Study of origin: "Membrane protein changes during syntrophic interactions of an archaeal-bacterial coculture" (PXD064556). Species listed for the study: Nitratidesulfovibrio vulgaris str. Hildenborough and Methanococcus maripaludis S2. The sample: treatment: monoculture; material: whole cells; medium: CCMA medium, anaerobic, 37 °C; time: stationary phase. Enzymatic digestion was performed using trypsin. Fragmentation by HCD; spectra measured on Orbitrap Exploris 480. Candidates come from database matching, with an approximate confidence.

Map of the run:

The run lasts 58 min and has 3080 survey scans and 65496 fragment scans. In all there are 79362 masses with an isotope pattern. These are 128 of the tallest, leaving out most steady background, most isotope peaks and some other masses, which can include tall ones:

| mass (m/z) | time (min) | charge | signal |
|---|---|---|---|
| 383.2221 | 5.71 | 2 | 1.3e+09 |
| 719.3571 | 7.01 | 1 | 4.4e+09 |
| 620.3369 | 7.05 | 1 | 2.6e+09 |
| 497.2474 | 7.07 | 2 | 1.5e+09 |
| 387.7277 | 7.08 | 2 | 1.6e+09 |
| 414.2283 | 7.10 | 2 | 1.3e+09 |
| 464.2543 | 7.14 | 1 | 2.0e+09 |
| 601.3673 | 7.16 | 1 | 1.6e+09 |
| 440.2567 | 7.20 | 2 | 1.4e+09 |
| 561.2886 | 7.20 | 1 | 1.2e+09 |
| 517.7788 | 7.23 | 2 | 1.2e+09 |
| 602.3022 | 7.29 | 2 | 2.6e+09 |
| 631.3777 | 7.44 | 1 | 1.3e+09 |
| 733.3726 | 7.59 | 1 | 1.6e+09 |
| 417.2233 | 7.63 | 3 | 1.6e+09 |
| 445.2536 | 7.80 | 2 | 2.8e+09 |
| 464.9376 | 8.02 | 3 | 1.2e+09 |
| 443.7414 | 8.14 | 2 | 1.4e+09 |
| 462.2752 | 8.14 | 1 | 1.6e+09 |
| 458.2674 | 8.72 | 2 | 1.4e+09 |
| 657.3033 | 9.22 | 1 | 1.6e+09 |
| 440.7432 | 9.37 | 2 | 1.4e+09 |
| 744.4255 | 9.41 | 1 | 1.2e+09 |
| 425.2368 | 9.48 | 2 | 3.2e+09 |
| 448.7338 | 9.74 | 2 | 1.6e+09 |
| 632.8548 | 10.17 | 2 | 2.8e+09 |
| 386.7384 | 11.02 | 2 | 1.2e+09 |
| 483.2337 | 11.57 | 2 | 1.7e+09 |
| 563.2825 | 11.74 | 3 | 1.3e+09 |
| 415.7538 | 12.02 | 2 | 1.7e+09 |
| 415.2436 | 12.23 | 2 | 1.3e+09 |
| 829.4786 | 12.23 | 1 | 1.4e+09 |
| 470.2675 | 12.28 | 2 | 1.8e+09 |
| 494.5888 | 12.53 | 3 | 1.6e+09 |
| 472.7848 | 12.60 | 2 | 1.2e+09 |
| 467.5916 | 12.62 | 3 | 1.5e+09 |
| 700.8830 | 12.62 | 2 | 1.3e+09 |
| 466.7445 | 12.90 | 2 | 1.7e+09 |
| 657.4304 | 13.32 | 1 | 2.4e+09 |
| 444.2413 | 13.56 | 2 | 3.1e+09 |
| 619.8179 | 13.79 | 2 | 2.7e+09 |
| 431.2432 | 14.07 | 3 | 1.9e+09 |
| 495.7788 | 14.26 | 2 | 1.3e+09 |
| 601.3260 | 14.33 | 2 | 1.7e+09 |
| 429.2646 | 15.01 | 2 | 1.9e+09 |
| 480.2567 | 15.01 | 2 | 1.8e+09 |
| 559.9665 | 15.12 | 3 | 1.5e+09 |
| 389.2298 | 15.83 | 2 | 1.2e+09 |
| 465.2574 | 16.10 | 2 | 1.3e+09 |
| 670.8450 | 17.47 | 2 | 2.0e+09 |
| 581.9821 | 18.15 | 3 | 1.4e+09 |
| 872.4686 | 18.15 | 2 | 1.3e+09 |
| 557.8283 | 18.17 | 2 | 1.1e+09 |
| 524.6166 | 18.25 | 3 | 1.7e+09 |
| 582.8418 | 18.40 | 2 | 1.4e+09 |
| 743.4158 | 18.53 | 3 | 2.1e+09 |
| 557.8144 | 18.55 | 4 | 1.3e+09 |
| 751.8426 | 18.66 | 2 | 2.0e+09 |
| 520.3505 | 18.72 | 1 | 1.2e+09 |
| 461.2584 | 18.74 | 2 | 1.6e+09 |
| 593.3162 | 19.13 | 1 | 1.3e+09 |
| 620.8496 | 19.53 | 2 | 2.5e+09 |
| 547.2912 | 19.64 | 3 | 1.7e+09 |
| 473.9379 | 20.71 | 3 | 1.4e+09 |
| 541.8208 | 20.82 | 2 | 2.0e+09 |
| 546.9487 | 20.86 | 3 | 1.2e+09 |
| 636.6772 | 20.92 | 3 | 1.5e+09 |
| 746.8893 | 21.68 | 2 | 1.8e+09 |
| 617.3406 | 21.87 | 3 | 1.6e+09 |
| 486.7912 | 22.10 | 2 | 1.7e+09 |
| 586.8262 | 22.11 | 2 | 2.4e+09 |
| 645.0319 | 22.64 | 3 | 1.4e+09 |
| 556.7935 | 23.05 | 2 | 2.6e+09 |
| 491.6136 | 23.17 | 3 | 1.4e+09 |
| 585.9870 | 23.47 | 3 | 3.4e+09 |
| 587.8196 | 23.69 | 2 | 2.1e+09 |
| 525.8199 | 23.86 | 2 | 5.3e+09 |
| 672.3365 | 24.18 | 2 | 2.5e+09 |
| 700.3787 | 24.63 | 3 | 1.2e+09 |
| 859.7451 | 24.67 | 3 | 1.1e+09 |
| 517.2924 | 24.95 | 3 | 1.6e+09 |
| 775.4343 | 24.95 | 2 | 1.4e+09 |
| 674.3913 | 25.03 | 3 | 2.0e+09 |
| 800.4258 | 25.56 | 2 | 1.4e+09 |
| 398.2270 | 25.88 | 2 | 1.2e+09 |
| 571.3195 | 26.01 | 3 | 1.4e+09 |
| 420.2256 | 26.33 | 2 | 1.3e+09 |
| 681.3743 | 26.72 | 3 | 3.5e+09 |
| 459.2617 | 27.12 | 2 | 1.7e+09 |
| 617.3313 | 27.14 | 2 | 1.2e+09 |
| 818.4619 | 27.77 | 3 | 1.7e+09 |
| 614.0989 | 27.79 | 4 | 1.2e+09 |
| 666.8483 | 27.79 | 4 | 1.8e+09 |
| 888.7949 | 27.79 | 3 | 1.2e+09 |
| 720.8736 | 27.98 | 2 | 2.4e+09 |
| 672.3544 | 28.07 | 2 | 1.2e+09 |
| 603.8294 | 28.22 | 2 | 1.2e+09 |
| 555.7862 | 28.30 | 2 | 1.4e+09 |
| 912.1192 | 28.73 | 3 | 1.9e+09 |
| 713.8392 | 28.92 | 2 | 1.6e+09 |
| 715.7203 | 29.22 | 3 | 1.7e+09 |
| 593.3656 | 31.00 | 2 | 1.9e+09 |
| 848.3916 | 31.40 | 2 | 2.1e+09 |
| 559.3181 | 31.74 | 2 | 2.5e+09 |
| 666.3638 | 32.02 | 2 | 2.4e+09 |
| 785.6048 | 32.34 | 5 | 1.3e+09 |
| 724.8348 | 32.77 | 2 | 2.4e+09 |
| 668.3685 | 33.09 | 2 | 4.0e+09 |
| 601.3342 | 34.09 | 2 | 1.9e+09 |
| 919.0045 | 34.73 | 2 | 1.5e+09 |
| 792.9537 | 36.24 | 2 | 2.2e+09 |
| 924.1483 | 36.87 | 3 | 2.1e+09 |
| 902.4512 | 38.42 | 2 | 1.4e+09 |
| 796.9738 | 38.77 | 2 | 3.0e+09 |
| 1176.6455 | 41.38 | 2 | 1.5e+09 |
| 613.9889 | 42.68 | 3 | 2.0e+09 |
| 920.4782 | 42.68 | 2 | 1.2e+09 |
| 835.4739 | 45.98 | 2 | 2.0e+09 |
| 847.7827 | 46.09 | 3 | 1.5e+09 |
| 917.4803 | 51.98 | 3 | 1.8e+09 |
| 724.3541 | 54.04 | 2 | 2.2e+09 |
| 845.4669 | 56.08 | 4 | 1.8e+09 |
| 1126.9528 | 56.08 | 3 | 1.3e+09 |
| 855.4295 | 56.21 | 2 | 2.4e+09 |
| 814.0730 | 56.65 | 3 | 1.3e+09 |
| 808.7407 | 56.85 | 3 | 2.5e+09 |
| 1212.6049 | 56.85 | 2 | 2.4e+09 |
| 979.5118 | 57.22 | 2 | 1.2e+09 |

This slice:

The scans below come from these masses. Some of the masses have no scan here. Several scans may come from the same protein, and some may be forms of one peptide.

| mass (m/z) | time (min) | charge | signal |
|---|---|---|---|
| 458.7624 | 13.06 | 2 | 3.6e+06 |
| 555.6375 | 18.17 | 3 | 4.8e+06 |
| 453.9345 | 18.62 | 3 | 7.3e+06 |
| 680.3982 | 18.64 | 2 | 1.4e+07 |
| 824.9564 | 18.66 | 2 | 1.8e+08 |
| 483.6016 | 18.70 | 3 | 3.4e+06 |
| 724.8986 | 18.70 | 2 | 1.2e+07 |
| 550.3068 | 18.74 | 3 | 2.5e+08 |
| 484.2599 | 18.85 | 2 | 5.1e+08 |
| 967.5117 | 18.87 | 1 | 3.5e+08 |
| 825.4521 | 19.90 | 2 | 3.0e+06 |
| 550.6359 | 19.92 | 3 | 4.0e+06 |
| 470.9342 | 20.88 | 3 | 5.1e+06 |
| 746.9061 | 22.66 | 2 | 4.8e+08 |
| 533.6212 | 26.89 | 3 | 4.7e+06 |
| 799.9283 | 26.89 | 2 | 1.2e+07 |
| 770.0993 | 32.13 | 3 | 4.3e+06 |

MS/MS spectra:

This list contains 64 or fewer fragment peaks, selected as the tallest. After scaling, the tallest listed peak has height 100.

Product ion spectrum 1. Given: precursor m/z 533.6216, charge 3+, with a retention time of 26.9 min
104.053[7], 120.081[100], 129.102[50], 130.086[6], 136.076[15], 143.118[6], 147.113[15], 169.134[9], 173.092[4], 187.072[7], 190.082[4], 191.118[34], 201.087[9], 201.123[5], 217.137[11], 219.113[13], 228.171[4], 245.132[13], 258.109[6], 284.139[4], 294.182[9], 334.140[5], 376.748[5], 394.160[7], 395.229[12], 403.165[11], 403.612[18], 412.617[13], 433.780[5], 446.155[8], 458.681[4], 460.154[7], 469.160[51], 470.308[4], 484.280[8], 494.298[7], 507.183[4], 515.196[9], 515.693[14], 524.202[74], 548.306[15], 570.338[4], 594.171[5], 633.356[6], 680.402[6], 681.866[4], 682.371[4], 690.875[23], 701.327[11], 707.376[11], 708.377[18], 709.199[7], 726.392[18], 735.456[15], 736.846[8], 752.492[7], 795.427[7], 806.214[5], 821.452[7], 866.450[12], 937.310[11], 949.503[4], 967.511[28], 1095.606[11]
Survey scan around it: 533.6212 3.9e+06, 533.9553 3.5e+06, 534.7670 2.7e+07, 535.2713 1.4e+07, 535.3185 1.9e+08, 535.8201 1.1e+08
Peaks accounted for: y1 147.113, y2 294.182, y3 395.229, y4 494.298, y6 680.402, y7 795.427, y9 967.511, y10 1095.606, y10++ 548.306, y12++ 633.356, y13++ 690.875, y14++ 726.392, b2 219.113, b3 334.140, y1-H2O 129.102, y1-NH3 130.086, y9-H2O 949.503, y13-H2O++ 681.866, a2 191.118, int. TA 173.092, int. AD 187.072, int. VT 201.123, int. VK 228.171, int. ADA 258.109, F immonium 120.081, y13-H2O++ 13C 682.371
Candidates:
* FADAVKTADSVVTFK (confidence 0.99)
From: Glutamine synthetase (glnA, O59648)

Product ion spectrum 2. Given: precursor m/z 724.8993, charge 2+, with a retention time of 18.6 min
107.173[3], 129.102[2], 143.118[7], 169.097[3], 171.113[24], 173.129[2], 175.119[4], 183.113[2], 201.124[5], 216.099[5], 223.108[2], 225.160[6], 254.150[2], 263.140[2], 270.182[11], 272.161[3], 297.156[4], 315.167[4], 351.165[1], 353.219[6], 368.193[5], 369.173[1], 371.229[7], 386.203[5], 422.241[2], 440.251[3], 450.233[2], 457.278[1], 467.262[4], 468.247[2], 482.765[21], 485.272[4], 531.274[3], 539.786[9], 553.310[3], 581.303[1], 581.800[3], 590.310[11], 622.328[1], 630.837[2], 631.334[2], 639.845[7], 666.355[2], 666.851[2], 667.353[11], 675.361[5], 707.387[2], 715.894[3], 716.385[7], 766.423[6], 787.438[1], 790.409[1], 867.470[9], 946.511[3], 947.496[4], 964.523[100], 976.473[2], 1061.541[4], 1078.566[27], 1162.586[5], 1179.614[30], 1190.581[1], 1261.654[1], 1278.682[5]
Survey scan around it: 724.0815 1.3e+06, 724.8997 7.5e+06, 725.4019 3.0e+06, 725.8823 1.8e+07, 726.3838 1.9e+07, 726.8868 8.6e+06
Peaks accounted for: y1 175.119, y4 553.310, y5 667.353, y6 766.423, y7 867.470, y8 964.523, y8++ 482.765, y9 1078.566, y9++ 539.786, y10 1179.614, y10++ 590.310, y11 1278.682, y11++ 639.845, y12++ 675.361, b2 171.113, b3 270.182, b4 371.229, b5 485.272, y8-H2O 946.511, y8-NH3 947.496, y9-NH3 1061.541, y9-NH3++ 531.274, y10-NH3 1162.586, y10-H2O++ 581.303, y10-NH3++ 581.800, y11-NH3 1261.654, y11-H2O++ 630.837, y11-NH3++ 631.334, y12-NH3++ 666.851, b4-H2O 353.219, b5-H2O 467.262, b5-NH3 468.247, a2 143.118, a5 457.278, parent-H2O++ 715.894, parent-NH3++ 716.385, int. VT-CO 173.129, int. VT-H2O 183.113, int. VT 201.124, int. TN 216.099, int. AVT-H2O 254.150, int. AVT 272.161, int. VTN-H2O 297.156, int. VTN 315.167, int. AVTN 386.203
Candidates:
* VAVTNPTVNSYKR (confidence 0.99)
From: Glutamine synthetase (glnA, O59648)

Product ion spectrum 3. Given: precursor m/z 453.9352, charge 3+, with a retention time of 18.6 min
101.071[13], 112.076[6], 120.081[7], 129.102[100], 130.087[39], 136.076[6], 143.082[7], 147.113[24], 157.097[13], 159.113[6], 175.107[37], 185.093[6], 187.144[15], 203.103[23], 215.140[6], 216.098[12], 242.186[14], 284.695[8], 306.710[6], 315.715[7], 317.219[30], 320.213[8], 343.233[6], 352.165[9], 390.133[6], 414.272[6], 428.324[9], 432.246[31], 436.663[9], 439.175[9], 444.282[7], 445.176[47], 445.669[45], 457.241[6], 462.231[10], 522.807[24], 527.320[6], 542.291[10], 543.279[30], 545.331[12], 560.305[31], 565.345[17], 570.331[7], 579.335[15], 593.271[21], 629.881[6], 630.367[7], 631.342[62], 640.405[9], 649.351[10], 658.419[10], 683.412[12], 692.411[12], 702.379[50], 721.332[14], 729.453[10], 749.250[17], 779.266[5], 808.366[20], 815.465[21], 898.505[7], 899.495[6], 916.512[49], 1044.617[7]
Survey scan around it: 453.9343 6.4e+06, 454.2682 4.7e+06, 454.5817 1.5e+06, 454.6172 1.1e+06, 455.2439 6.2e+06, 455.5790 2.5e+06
Peaks accounted for: y1 147.113, y3 317.219, y3++ 159.113, y4 432.246, y5 560.305, y6 631.342, y7 702.379, y8 815.465, y9 916.512, y10 1044.617, y10++ 522.807, b2 203.103, b4 444.282, b5 545.331, b6 658.419, b7 729.453, y1-H2O 129.102, y1-NH3 130.087, y2-H2O 242.186, y5-H2O 542.291, y5-NH3 543.279, y9-H2O 898.505, b2-H2O 185.093, b5-H2O 527.320, b6-H2O 640.405, a2 175.107, int. AA 143.082, int. TI-CO 187.144, int. TI 215.140, int. TIK 343.233, int. KTLA 414.272, Q immonium 101.071
Candidates:
* TTIKTLAAQDGLK (confidence 0.99)
From: Glutamine synthetase (glnA, O59648)

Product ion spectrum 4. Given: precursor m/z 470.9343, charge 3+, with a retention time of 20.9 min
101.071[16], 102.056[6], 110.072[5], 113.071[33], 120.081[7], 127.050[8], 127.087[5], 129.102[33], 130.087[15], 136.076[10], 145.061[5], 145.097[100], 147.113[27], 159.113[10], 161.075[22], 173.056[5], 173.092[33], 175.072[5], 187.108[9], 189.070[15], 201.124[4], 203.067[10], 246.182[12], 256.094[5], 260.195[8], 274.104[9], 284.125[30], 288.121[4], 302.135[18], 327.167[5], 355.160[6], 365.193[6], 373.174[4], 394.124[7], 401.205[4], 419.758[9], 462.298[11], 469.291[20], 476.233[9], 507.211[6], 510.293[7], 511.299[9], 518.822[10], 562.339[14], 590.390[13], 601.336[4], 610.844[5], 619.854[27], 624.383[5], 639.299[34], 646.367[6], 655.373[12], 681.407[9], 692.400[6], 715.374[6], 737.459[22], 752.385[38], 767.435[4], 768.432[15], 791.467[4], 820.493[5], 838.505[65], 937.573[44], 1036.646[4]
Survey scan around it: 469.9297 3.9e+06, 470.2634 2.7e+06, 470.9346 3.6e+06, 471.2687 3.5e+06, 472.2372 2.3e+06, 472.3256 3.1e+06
Peaks accounted for: y1 147.113, y2 260.195, y4 462.298, y5 590.390, y6 737.459, y7 838.505, y7++ 419.758, y8 937.573, y8++ 469.291, y9 1036.646, y9++ 518.822, y10++ 562.339, y11++ 619.854, y12++ 655.373, b2 173.092, b3 288.121, y1-H2O 129.102, y1-NH3 130.087, y7-H2O 820.493, y11-H2O++ 610.844, y12-H2O++ 646.367, a2 145.097, int. SV-CO 159.113, int. DS-CO 175.072, int. SV 187.108, int. VT 201.124, int. DS 203.067, int. ADS-H2O 256.094, int. ADS 274.104, int. DSV-H2O 284.125, int. DSV 302.135, int. ADSV 373.174, int. DSVV 401.205, F immonium 120.081
Candidates:
* TADSVVTFKTTIK (confidence 0.99)
From: Glutamine synthetase (glnA, O59648)

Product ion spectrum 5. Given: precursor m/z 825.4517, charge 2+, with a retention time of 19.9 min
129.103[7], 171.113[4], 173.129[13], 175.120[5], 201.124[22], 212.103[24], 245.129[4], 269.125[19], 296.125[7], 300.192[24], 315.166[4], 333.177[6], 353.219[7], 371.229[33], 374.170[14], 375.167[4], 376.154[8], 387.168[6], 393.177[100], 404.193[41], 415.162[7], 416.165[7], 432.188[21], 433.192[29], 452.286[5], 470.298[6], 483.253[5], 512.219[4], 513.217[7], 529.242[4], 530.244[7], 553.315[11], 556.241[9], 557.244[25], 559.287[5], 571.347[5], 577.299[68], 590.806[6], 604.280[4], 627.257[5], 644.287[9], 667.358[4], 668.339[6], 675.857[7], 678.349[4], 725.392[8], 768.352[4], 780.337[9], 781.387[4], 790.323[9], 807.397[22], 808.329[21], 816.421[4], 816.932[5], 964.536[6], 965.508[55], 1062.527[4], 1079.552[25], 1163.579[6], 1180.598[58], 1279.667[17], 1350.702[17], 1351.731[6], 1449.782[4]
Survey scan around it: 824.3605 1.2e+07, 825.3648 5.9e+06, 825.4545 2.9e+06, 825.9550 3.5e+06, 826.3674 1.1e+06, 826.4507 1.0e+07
Compared with scan 2, the neutral mass is about 201.10 Da heavier. Recurring here: that scan's y1 and y4. Moved by the same mass: scan 2's y9 to 1279.667 (y11 here).
Peaks accounted for: y1 175.120, y4 553.315, y5 668.339, y8 965.508, y8++ 483.253, y9 1079.552, y10 1180.598, y10++ 590.806, y11 1279.667, y12 1350.702, y12++ 675.857, y13 1449.782, y13++ 725.392, b2 201.124, b3 300.192, b4 371.229, b5 470.298, b6 571.347, y9-NH3 1062.527, y10-NH3 1163.579, b4-H2O 353.219, b5-H2O 452.286, a2 173.129, parent-NH3++ 816.932, int. VTN 315.166
Candidates:
* SIVAVTNPTVN[Deamidated]SYKR (confidence 0.98)
From: Glutamine synthetase (glnA, O59648)

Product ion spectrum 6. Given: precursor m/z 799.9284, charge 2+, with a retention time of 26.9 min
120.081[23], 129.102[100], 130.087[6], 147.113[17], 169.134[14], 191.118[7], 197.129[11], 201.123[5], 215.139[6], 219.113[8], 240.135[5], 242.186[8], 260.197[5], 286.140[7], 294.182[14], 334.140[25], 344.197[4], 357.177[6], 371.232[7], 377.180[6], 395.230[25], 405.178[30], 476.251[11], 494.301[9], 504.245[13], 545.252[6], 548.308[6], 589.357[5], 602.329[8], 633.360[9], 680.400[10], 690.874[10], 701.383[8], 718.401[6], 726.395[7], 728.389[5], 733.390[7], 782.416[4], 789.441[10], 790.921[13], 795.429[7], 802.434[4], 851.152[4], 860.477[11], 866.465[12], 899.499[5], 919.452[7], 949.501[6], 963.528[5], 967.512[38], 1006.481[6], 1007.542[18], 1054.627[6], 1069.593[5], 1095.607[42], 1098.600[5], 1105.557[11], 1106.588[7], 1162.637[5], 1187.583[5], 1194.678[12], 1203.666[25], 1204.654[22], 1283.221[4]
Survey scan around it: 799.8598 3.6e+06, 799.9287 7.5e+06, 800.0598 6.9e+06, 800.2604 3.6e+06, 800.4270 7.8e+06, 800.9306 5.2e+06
Same neutral mass as scan 1, at another charge and at about the same time. Shared peaks include scan 1's y6, y7, y9, y10, y10++, y12++, y13++ and y14++.
Peaks accounted for: y1 147.113, y2 294.182, y3 395.230, y4 494.301, y6 680.400, y7 795.429, y8 866.465, y9 967.512, y10 1095.607, y10++ 548.308, y11 1194.678, y12++ 633.360, y13++ 690.874, y14++ 726.395, b2 219.113, b3 334.140, b4 405.178, b5 504.245, b7 733.390, b9 919.452, b10 1006.481, b11 1105.557, y1-H2O 129.102, y1-NH3 130.087, y9-H2O 949.501, a2 191.118, a4 377.180, a5 476.251, parent-H2O++ 790.921, int. VT 201.123, int. DAV 286.140, int. ADAV 357.177, F immonium 120.081
Candidates:
* FADAVKTADSVVTFK (confidence 0.99)
From: Glutamine synthetase (glnA, O59648)

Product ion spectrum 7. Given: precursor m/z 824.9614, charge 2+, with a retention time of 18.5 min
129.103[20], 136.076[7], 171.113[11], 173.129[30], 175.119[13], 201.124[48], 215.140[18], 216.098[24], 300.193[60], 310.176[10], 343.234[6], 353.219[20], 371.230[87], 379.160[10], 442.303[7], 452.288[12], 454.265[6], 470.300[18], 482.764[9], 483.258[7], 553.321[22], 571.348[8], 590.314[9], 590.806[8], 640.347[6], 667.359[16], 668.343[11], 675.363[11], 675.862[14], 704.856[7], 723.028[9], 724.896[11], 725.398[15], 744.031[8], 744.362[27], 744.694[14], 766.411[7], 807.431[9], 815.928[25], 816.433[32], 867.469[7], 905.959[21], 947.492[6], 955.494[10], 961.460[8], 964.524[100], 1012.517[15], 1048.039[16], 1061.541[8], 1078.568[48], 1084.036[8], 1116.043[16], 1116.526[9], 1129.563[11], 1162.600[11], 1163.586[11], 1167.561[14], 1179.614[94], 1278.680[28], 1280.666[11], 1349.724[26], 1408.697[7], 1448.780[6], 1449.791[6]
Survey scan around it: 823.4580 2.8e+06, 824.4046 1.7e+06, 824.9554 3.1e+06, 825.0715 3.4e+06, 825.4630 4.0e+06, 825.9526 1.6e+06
Against scan 5, the neutral mass is about 0.98 Da lighter. Recurring here: scan 5's b2, b3, b4, b5, b6 and y1. Moved by the same mass, divided by the ion's charge: scan 5's y5 to 667.359, y8 to 964.524, y8++ to 482.764, y9 to 1078.568, y10 to 1179.614.
Peaks accounted for: y1 175.119, y5 667.359, y7 867.469, y8 964.524, y8++ 482.764, y9 1078.568, y10 1179.614, y10++ 590.314, y11 1278.680, y12 1349.724, y12++ 675.363, y13 1448.780, y13++ 724.896, b2 201.124, b3 300.193, b4 371.230, b5 470.300, b6 571.348, y8-NH3 947.492, y9-NH3 1061.541, y10-NH3 1162.600, b4-H2O 353.219, b5-H2O 452.288, a2 173.129, a4 343.234, a5 442.303, parent-NH3++ 816.433, int. VA 171.113, int. TN 216.098, Y immonium 136.076, y12++ 13C 675.862, y13++ 13C 725.398, y13 13C 1449.791
Candidates:
* SIVAVTNPTVNSYKR (confidence 0.99)
From: Glutamine synthetase (glnA, O59648)

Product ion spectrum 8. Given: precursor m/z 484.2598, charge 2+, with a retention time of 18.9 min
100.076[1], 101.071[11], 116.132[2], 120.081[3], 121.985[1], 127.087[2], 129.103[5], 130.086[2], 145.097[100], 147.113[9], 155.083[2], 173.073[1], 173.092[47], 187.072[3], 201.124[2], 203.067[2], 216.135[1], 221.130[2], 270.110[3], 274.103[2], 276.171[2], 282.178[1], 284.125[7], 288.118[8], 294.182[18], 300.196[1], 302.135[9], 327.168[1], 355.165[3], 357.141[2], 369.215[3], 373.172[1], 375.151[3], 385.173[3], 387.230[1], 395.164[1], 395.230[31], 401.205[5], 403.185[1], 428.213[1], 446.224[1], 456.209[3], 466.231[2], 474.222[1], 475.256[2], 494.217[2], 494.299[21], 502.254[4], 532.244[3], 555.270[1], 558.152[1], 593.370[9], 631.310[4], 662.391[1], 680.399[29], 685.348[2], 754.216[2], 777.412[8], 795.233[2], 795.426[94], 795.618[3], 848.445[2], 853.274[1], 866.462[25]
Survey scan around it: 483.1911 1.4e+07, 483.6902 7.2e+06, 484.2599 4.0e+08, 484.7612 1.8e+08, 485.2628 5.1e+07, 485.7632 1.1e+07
Against scan 4, the neutral mass is about 443.28 Da lighter. Shared peaks include that scan's b2, b3 and y1. Shifted by that mass: that scan's y6 to 294.182 (y2 here), y7 to 395.230 (y3 here), y8 to 494.299 (y4 here), y9 to 593.370 (y5 here).
Peaks accounted for: y1 147.113, y2 294.182, y3 395.230, y4 494.299, y5 593.370, y6 680.399, y7 795.426, y8 866.462, b2 173.092, b3 288.118, b4 375.151, b5 474.222, y1-H2O 129.103, y1-NH3 130.086, y2-H2O 276.171, y6-H2O 662.391, y7-H2O 777.412, y8-H2O 848.445, b2-H2O 155.083, b3-H2O 270.110, b4-H2O 357.141, b5-H2O 456.209, a2 145.097, a5 446.224, parent-H2O++ 475.256, int. AD 187.072, int. VT 201.124, int. DS 203.067, int. ADS 274.103, int. DSV-H2O 284.125, int. DSV 302.135, int. ADSV 373.172, int. DSVV 401.205, F immonium 120.081
Candidates:
* TADSVVTFK (confidence 0.99)
From: Glutamine synthetase (glnA, O59648)

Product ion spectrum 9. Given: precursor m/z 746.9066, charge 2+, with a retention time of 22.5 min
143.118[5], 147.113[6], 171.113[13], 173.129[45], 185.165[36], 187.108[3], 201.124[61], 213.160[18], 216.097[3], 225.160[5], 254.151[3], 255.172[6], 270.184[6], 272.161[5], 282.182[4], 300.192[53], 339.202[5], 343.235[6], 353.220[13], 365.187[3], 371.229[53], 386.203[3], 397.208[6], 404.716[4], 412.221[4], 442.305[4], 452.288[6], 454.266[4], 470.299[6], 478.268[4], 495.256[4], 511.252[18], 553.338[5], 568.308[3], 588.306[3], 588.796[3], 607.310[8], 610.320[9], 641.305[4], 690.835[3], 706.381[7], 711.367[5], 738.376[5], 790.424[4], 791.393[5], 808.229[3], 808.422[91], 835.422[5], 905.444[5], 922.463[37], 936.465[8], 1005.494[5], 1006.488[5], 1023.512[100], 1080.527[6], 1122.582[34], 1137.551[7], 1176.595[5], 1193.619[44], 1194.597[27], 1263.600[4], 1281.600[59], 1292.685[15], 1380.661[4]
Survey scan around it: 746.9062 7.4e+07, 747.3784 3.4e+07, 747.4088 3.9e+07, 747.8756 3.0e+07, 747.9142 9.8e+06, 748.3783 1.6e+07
Relative to scan 7, the neutral mass is about 156.11 Da lighter. Recurring here: scan 7's b2, b3, b4 and b5. Moved by the same mass, divided by the ion's charge: that scan's y5 to 511.252 (y4 here), y7 to 711.367 (y6 here), y8 to 808.422 (y7 here), y8++ to 404.716 (y7++ here), y9 to 922.463 (y8 here).
Peaks accounted for: y1 147.113, y3 397.208, y4 511.252, y5 610.320, y6 711.367, y7 808.422, y7++ 404.716, y8 922.463, y9 1023.512, y10 1122.582, y11 1193.619, y12 1292.685, b2 201.124, b3 300.192, b4 371.229, b5 470.299, y7-NH3 791.393, y8-NH3 905.444, y9-H2O 1005.494, y9-NH3 1006.488, y11-NH3 1176.595, y11-H2O++ 588.306, y11-NH3++ 588.796, b3-H2O 282.182, b4-H2O 353.220, b5-H2O 452.288, b6-H2O 553.338, a2 173.129, a4 343.235, a5 442.305, int. VA-CO 143.118, int. VA 171.113, int. TN 216.097, int. AVT-H2O 254.151, int. VAV 270.184, int. AVT 272.161, int. AVTN 386.203, int. VTNP 412.221
Candidates:
* SIVAVTNPTVNSYK (confidence 0.99)
From: Glutamine synthetase (glnA, O59648)
Probably mixed in: IVSGGGSTEVELSMK/2 at m/z 747.38, with b2 213.160, y3 365.187, y4 478.268, y5 607.310, y6 706.381, y7 835.422, y10 1080.527, y11 1137.551, y13 1281.600, y14 1380.661

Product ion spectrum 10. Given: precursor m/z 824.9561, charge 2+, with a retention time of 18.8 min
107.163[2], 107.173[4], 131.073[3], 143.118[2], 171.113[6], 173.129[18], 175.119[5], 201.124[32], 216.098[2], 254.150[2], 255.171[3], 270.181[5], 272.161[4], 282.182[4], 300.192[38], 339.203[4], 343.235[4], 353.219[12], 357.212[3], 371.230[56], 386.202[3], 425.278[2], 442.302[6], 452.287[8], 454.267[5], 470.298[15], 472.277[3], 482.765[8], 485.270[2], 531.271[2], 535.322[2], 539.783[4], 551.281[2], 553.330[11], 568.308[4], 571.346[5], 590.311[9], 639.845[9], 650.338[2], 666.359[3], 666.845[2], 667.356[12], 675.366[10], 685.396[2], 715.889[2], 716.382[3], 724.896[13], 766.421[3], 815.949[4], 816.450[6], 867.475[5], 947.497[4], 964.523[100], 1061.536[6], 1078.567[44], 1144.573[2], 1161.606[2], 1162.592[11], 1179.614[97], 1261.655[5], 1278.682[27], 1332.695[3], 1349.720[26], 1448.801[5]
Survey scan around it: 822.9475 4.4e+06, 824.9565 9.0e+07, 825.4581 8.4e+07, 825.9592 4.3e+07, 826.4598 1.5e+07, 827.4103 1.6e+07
The same precursor as scan 7 and at about the same time. Recurring here: scan 7's y9, y10, y10++, y11, y12, y12++, y13 and y13++.
Peaks accounted for: y1 175.119, y5 667.356, y6 766.421, y7 867.475, y8 964.523, y8++ 482.765, y9 1078.567, y9++ 539.783, y10 1179.614, y10++ 590.311, y11 1278.682, y11++ 639.845, y12 1349.720, y12++ 675.366, y13 1448.801, y13++ 724.896, b2 201.124, b3 300.192, b4 371.230, b5 470.298, b6 571.346, b7 685.396, y8-NH3 947.497, y9-NH3 1061.536, y9-NH3++ 531.271, y10-H2O 1161.606, y10-NH3 1162.592, y11-NH3 1261.655, y12-NH3 1332.695, y12-H2O++ 666.359, y12-NH3++ 666.845, y13-H2O++ 715.889, y13-NH3++ 716.382, b3-H2O 282.182, b4-H2O 353.219, b5-H2O 452.287, b6-H2O 553.330, a2 173.129, a4 343.235, a5 442.302, parent-H2O++ 815.949, parent-NH3++ 816.450, int. VA-CO 143.118, int. VA 171.113, int. TN 216.098, int. AVT-H2O 254.150, int. VAV 270.181, int. AVT 272.161, int. AVTN 386.202
Candidates:
* SIVAVTNPTVNSYKR (confidence 0.99)
From: Glutamine synthetase (glnA, O59648)

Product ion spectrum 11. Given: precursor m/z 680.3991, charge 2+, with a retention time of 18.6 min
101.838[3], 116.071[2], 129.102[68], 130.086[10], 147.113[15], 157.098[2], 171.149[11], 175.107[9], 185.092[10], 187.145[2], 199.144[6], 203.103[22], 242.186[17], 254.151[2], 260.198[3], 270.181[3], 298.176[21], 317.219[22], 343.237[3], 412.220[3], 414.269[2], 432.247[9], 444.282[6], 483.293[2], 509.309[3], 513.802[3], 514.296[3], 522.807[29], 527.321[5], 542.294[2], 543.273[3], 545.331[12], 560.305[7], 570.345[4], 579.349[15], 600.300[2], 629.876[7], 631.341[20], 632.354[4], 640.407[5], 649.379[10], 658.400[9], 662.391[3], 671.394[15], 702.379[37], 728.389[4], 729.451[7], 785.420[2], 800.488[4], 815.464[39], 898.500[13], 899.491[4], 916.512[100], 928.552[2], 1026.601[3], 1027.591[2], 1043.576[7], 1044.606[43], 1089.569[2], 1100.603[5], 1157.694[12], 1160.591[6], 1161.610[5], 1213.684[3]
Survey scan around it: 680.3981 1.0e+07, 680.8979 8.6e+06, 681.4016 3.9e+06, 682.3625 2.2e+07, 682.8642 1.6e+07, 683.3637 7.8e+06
The same neutral mass as scan 3, at another charge and at about the same time. The peaks in common include that scan's y4, y5, y6, y7, y8, y9, y10 and y10++.
Peaks accounted for: y1 147.113, y2 260.198, y3 317.219, y4 432.247, y5 560.305, y6 631.341, y7 702.379, y8 815.464, y9 916.512, y10 1044.606, y10++ 522.807, y11 1157.694, y11++ 579.349, y12++ 629.876, b2 203.103, b4 444.282, b5 545.331, b7 729.451, b8 800.488, b9 928.552, b10 1043.576, b11 1100.603, b12 1213.684, y1-H2O 129.102, y1-NH3 130.086, y2-H2O 242.186, y5-H2O 542.294, y5-NH3 543.273, y9-H2O 898.500, y9-NH3 899.491, y10-H2O 1026.601, y10-H2O++ 513.802, y10-NH3++ 514.296, y11-H2O++ 570.345, b2-H2O 185.092, b3-H2O 298.176, b5-H2O 527.321, b6-H2O 640.407, a2 175.107, parent-H2O++ 671.394, int. TIK 343.237, int. KTLA 414.269
Candidates:
* TTIKTLAAQDGLK (confidence 0.99)
From: Glutamine synthetase (glnA, O59648)

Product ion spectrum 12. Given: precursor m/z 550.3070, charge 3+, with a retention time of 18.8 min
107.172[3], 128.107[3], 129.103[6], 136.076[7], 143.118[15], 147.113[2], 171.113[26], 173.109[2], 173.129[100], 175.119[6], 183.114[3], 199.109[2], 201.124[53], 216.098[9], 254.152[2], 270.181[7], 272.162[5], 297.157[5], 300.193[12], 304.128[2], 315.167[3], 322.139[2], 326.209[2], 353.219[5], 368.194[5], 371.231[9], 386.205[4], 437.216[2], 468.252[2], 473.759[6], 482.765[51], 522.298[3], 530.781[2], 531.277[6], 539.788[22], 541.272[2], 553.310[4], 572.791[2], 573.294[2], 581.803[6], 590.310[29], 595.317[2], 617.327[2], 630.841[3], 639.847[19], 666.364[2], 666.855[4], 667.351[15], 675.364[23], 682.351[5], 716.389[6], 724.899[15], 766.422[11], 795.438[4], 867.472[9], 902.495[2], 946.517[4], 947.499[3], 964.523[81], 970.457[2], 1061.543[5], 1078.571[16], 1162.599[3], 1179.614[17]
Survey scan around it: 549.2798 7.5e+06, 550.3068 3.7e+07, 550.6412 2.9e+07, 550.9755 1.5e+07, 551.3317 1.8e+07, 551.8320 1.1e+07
The same neutral mass as scan 10, in a different charge state and at about the same time. Shared peaks include scan 10's y8++, y9, y9++, y10, y10++, y11++, y12++ and y13++.
Peaks accounted for: y1 175.119, y4 553.310, y5 667.351, y6 766.422, y7 867.472, y8 964.523, y8++ 482.765, y9 1078.571, y9++ 539.788, y10 1179.614, y10++ 590.310, y11++ 639.847, y12++ 675.364, y13++ 724.899, b2 201.124, b3 300.193, b4 371.231, y8-H2O 946.517, y8-NH3 947.499, y8-H2O++ 473.759, y9-NH3 1061.543, y9-H2O++ 530.781, y9-NH3++ 531.277, y10-NH3 1162.599, y10-NH3++ 581.803, y11-H2O++ 630.841, y12-H2O++ 666.364, y12-NH3++ 666.855, y13-NH3++ 716.389, b2-H2O 183.114, b4-H2O 353.219, a2 173.129, int. VA-CO 143.118, int. VA 171.113, int. PT 199.109, int. TN 216.098, int. AVT-H2O 254.152, int. VAV 270.181, int. AVT 272.162, int. VTN-H2O 297.157, int. VTN 315.167, int. AVTN 386.205, Y immonium 136.076
Candidates:
* SIVAVTNPTVNSYKR (confidence 0.99)
From: Glutamine synthetase (glnA, O59648)

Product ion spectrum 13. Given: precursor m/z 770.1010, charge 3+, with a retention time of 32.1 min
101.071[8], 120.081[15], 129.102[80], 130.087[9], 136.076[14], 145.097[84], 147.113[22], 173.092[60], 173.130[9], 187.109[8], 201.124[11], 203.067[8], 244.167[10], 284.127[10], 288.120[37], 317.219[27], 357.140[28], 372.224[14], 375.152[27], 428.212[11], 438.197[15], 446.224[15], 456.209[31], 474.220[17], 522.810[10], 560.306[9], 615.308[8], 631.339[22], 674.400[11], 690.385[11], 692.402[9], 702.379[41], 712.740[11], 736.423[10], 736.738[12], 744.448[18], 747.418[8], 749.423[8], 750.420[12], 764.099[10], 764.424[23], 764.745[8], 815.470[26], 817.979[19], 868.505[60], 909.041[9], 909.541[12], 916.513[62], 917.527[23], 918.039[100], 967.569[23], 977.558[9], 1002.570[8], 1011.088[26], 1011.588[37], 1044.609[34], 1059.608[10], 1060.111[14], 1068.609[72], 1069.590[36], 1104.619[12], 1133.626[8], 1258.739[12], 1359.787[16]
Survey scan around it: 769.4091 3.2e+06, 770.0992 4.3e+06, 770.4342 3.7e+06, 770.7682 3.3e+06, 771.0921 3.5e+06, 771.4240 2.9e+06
Against scan 4, this peptide measures about 897.50 Da heavier. Shared peaks include that scan's b2, b3 and y1. Moved by the same mass, divided by the ion's charge: scan 4's y4 to 1359.787 (y13 here), y7++ to 868.505 (y16++ here), y8++ to 918.039 (y17++ here), y9++ to 967.569 (y18++ here), y10++ to 1011.088 (y19++ here).
Peaks accounted for: y1 147.113, y3 317.219, y5 560.306, y6 631.339, y7 702.379, y8 815.470, y9 916.513, y10 1044.609, y10++ 522.810, y12 1258.739, y13 1359.787, y14++ 744.448, y15++ 817.979, y16++ 868.505, y17++ 918.039, y18++ 967.569, y19++ 1011.088, y20++ 1068.609, y20+++ 712.740, b2 173.092, b3 288.120, b4 375.152, b5 474.220, b14++ 747.418, y1-H2O 129.102, y1-NH3 130.087, y17-H2O++ 909.041, y19-NH3++ 1002.570, b4-H2O 357.140, b5-H2O 456.209, a2 145.097, a5 446.224, parent-H2O+++ 764.099, parent-NH3+++ 764.424, int. VT-CO 173.130, int. SV 187.109, int. VT 201.124, int. DS 203.067, Q immonium 101.071, F immonium 120.081, y17-H2O++ 13C 909.541, y19++ 13C 1011.588
Candidates:
* TADSVVTFKTTIKTLAAQDGLK (confidence 0.99)
From: Glutamine synthetase (glnA, O59648)

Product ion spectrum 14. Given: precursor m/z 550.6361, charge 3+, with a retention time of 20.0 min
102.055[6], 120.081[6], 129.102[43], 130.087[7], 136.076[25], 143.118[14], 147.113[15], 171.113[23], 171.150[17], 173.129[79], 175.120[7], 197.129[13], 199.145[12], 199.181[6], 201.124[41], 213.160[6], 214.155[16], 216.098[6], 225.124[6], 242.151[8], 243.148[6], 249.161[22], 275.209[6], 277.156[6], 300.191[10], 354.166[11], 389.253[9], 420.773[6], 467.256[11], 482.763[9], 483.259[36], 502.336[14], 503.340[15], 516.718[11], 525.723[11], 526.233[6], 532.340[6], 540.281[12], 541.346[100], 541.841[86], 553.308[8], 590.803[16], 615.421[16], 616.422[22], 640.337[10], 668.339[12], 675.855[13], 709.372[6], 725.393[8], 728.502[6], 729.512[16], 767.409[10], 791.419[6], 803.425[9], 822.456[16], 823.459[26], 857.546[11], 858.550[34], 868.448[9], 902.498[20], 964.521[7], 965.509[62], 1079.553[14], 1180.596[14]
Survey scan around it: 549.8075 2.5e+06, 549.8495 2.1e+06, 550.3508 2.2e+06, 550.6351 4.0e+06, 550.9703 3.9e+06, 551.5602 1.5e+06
The same neutral mass as scan 5, at another charge and at about the same time. The peaks in common include scan 5's y5, y8, y8++, y9, y10, y10++, y12++ and y13++.
Peaks accounted for: y1 175.120, y4 553.308, y4++ 277.156, y5 668.339, y6 767.409, y7 868.448, y8 965.509, y8++ 483.259, y9 1079.553, y9++ 540.281, y10 1180.596, y10++ 590.803, y11++ 640.337, y12++ 675.855, y13++ 725.393, b2 201.124, b3 300.191, a2 173.129, Y immonium 136.076
Candidates:
* SIVAVTNPTVN[Deamidated]SYKR (confidence 0.99)
From: Glutamine synthetase (glnA, O59648)

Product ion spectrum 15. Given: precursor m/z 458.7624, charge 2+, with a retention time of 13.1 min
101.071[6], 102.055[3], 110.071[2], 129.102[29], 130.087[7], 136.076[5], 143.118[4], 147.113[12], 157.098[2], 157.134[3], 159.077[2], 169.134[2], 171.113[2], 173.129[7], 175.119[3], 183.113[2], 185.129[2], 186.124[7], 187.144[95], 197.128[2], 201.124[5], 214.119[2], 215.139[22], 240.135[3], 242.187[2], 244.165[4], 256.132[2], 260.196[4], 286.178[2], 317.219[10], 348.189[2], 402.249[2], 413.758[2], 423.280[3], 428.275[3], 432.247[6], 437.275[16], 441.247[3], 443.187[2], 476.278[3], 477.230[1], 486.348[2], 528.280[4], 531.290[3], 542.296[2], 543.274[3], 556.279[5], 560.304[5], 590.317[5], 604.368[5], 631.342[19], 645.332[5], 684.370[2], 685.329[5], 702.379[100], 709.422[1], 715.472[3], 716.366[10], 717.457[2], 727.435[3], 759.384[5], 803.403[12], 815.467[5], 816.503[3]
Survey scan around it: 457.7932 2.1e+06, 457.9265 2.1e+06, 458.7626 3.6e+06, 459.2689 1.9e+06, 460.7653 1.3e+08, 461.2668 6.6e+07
Relative to scan 11, the neutral mass is about 443.27 Da lighter. Shared peaks include scan 11's y1, y2, y3, y4, y5, y6, y7 and y8. Moved by the same mass: that scan's b7 to 286.178 (b3 here).
Peaks accounted for: y1 147.113, y2 260.196, y3 317.219, y4 432.247, y5 560.304, y6 631.342, y7 702.379, y8 815.467, b2 215.139, b3 286.178, y1-H2O 129.102, y1-NH3 130.087, y2-H2O 242.187, y5-H2O 542.296, y5-NH3 543.274, y7-H2O 684.370, b2-H2O 197.128, a2 187.144, int. GL-CO 143.118, int. LA-CO 157.134, int. GL 171.113, int. LA 185.129, Q immonium 101.071
Candidates:
* TLAAQDGLK (confidence 0.99)
From: Glutamine synthetase (glnA, O59648)

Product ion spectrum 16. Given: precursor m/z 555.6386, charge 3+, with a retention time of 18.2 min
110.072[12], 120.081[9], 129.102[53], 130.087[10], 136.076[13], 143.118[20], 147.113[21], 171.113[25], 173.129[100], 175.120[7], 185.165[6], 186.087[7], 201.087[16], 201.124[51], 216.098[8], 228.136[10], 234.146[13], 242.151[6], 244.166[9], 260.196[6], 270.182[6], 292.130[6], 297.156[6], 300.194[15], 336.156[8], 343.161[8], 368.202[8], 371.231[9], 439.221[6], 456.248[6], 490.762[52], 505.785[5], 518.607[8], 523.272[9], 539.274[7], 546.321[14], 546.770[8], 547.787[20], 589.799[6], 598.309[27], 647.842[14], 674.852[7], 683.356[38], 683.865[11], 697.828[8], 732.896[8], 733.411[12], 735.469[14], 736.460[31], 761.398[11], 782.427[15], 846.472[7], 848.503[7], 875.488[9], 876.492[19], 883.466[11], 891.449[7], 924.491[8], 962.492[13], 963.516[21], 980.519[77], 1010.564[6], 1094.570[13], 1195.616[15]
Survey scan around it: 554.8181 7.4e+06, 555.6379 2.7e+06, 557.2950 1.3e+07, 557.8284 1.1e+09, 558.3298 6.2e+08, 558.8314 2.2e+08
Peaks accounted for: none
Candidates: none found

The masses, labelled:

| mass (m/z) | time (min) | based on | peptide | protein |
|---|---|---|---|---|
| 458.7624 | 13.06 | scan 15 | TLAAQDGLK | glnA |
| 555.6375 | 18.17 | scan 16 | unlabelled | - |
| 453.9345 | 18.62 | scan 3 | TTIKTLAAQDGLK | glnA |
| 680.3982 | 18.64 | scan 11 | TTIKTLAAQDGLK | glnA |
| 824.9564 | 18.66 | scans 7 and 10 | SIVAVTNPTVNSYKR | glnA |
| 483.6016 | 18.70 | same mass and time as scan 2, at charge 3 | VAVTNPTVNSYKR | glnA |
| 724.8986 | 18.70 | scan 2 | VAVTNPTVNSYKR | glnA |
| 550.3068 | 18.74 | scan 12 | SIVAVTNPTVNSYKR | glnA |
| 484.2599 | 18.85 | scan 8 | TADSVVTFK | glnA |
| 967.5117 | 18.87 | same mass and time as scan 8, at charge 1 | TADSVVTFK | glnA |
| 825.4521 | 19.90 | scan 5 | SIVAVTNPTVN[Deamidated]SYKR | glnA |
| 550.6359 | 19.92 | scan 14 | SIVAVTNPTVN[Deamidated]SYKR | glnA |
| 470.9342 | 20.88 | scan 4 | TADSVVTFKTTIK | glnA |
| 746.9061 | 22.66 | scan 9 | SIVAVTNPTVNSYK | glnA |
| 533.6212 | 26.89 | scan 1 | FADAVKTADSVVTFK | glnA |
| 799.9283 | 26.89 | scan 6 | FADAVKTADSVVTFK | glnA |
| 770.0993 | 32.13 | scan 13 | TADSVVTFKTTIKTLAAQDGLK | glnA |

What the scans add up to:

- Scans 1, 2, 3, 4, 5, 6, 7, 8, 9, 10, 11, 12, 13, 14 and 15: 9 peptides of Glutamine synthetase (glnA, O59648). These scans cover residues 204-231 and 287-301 of its 446 residues.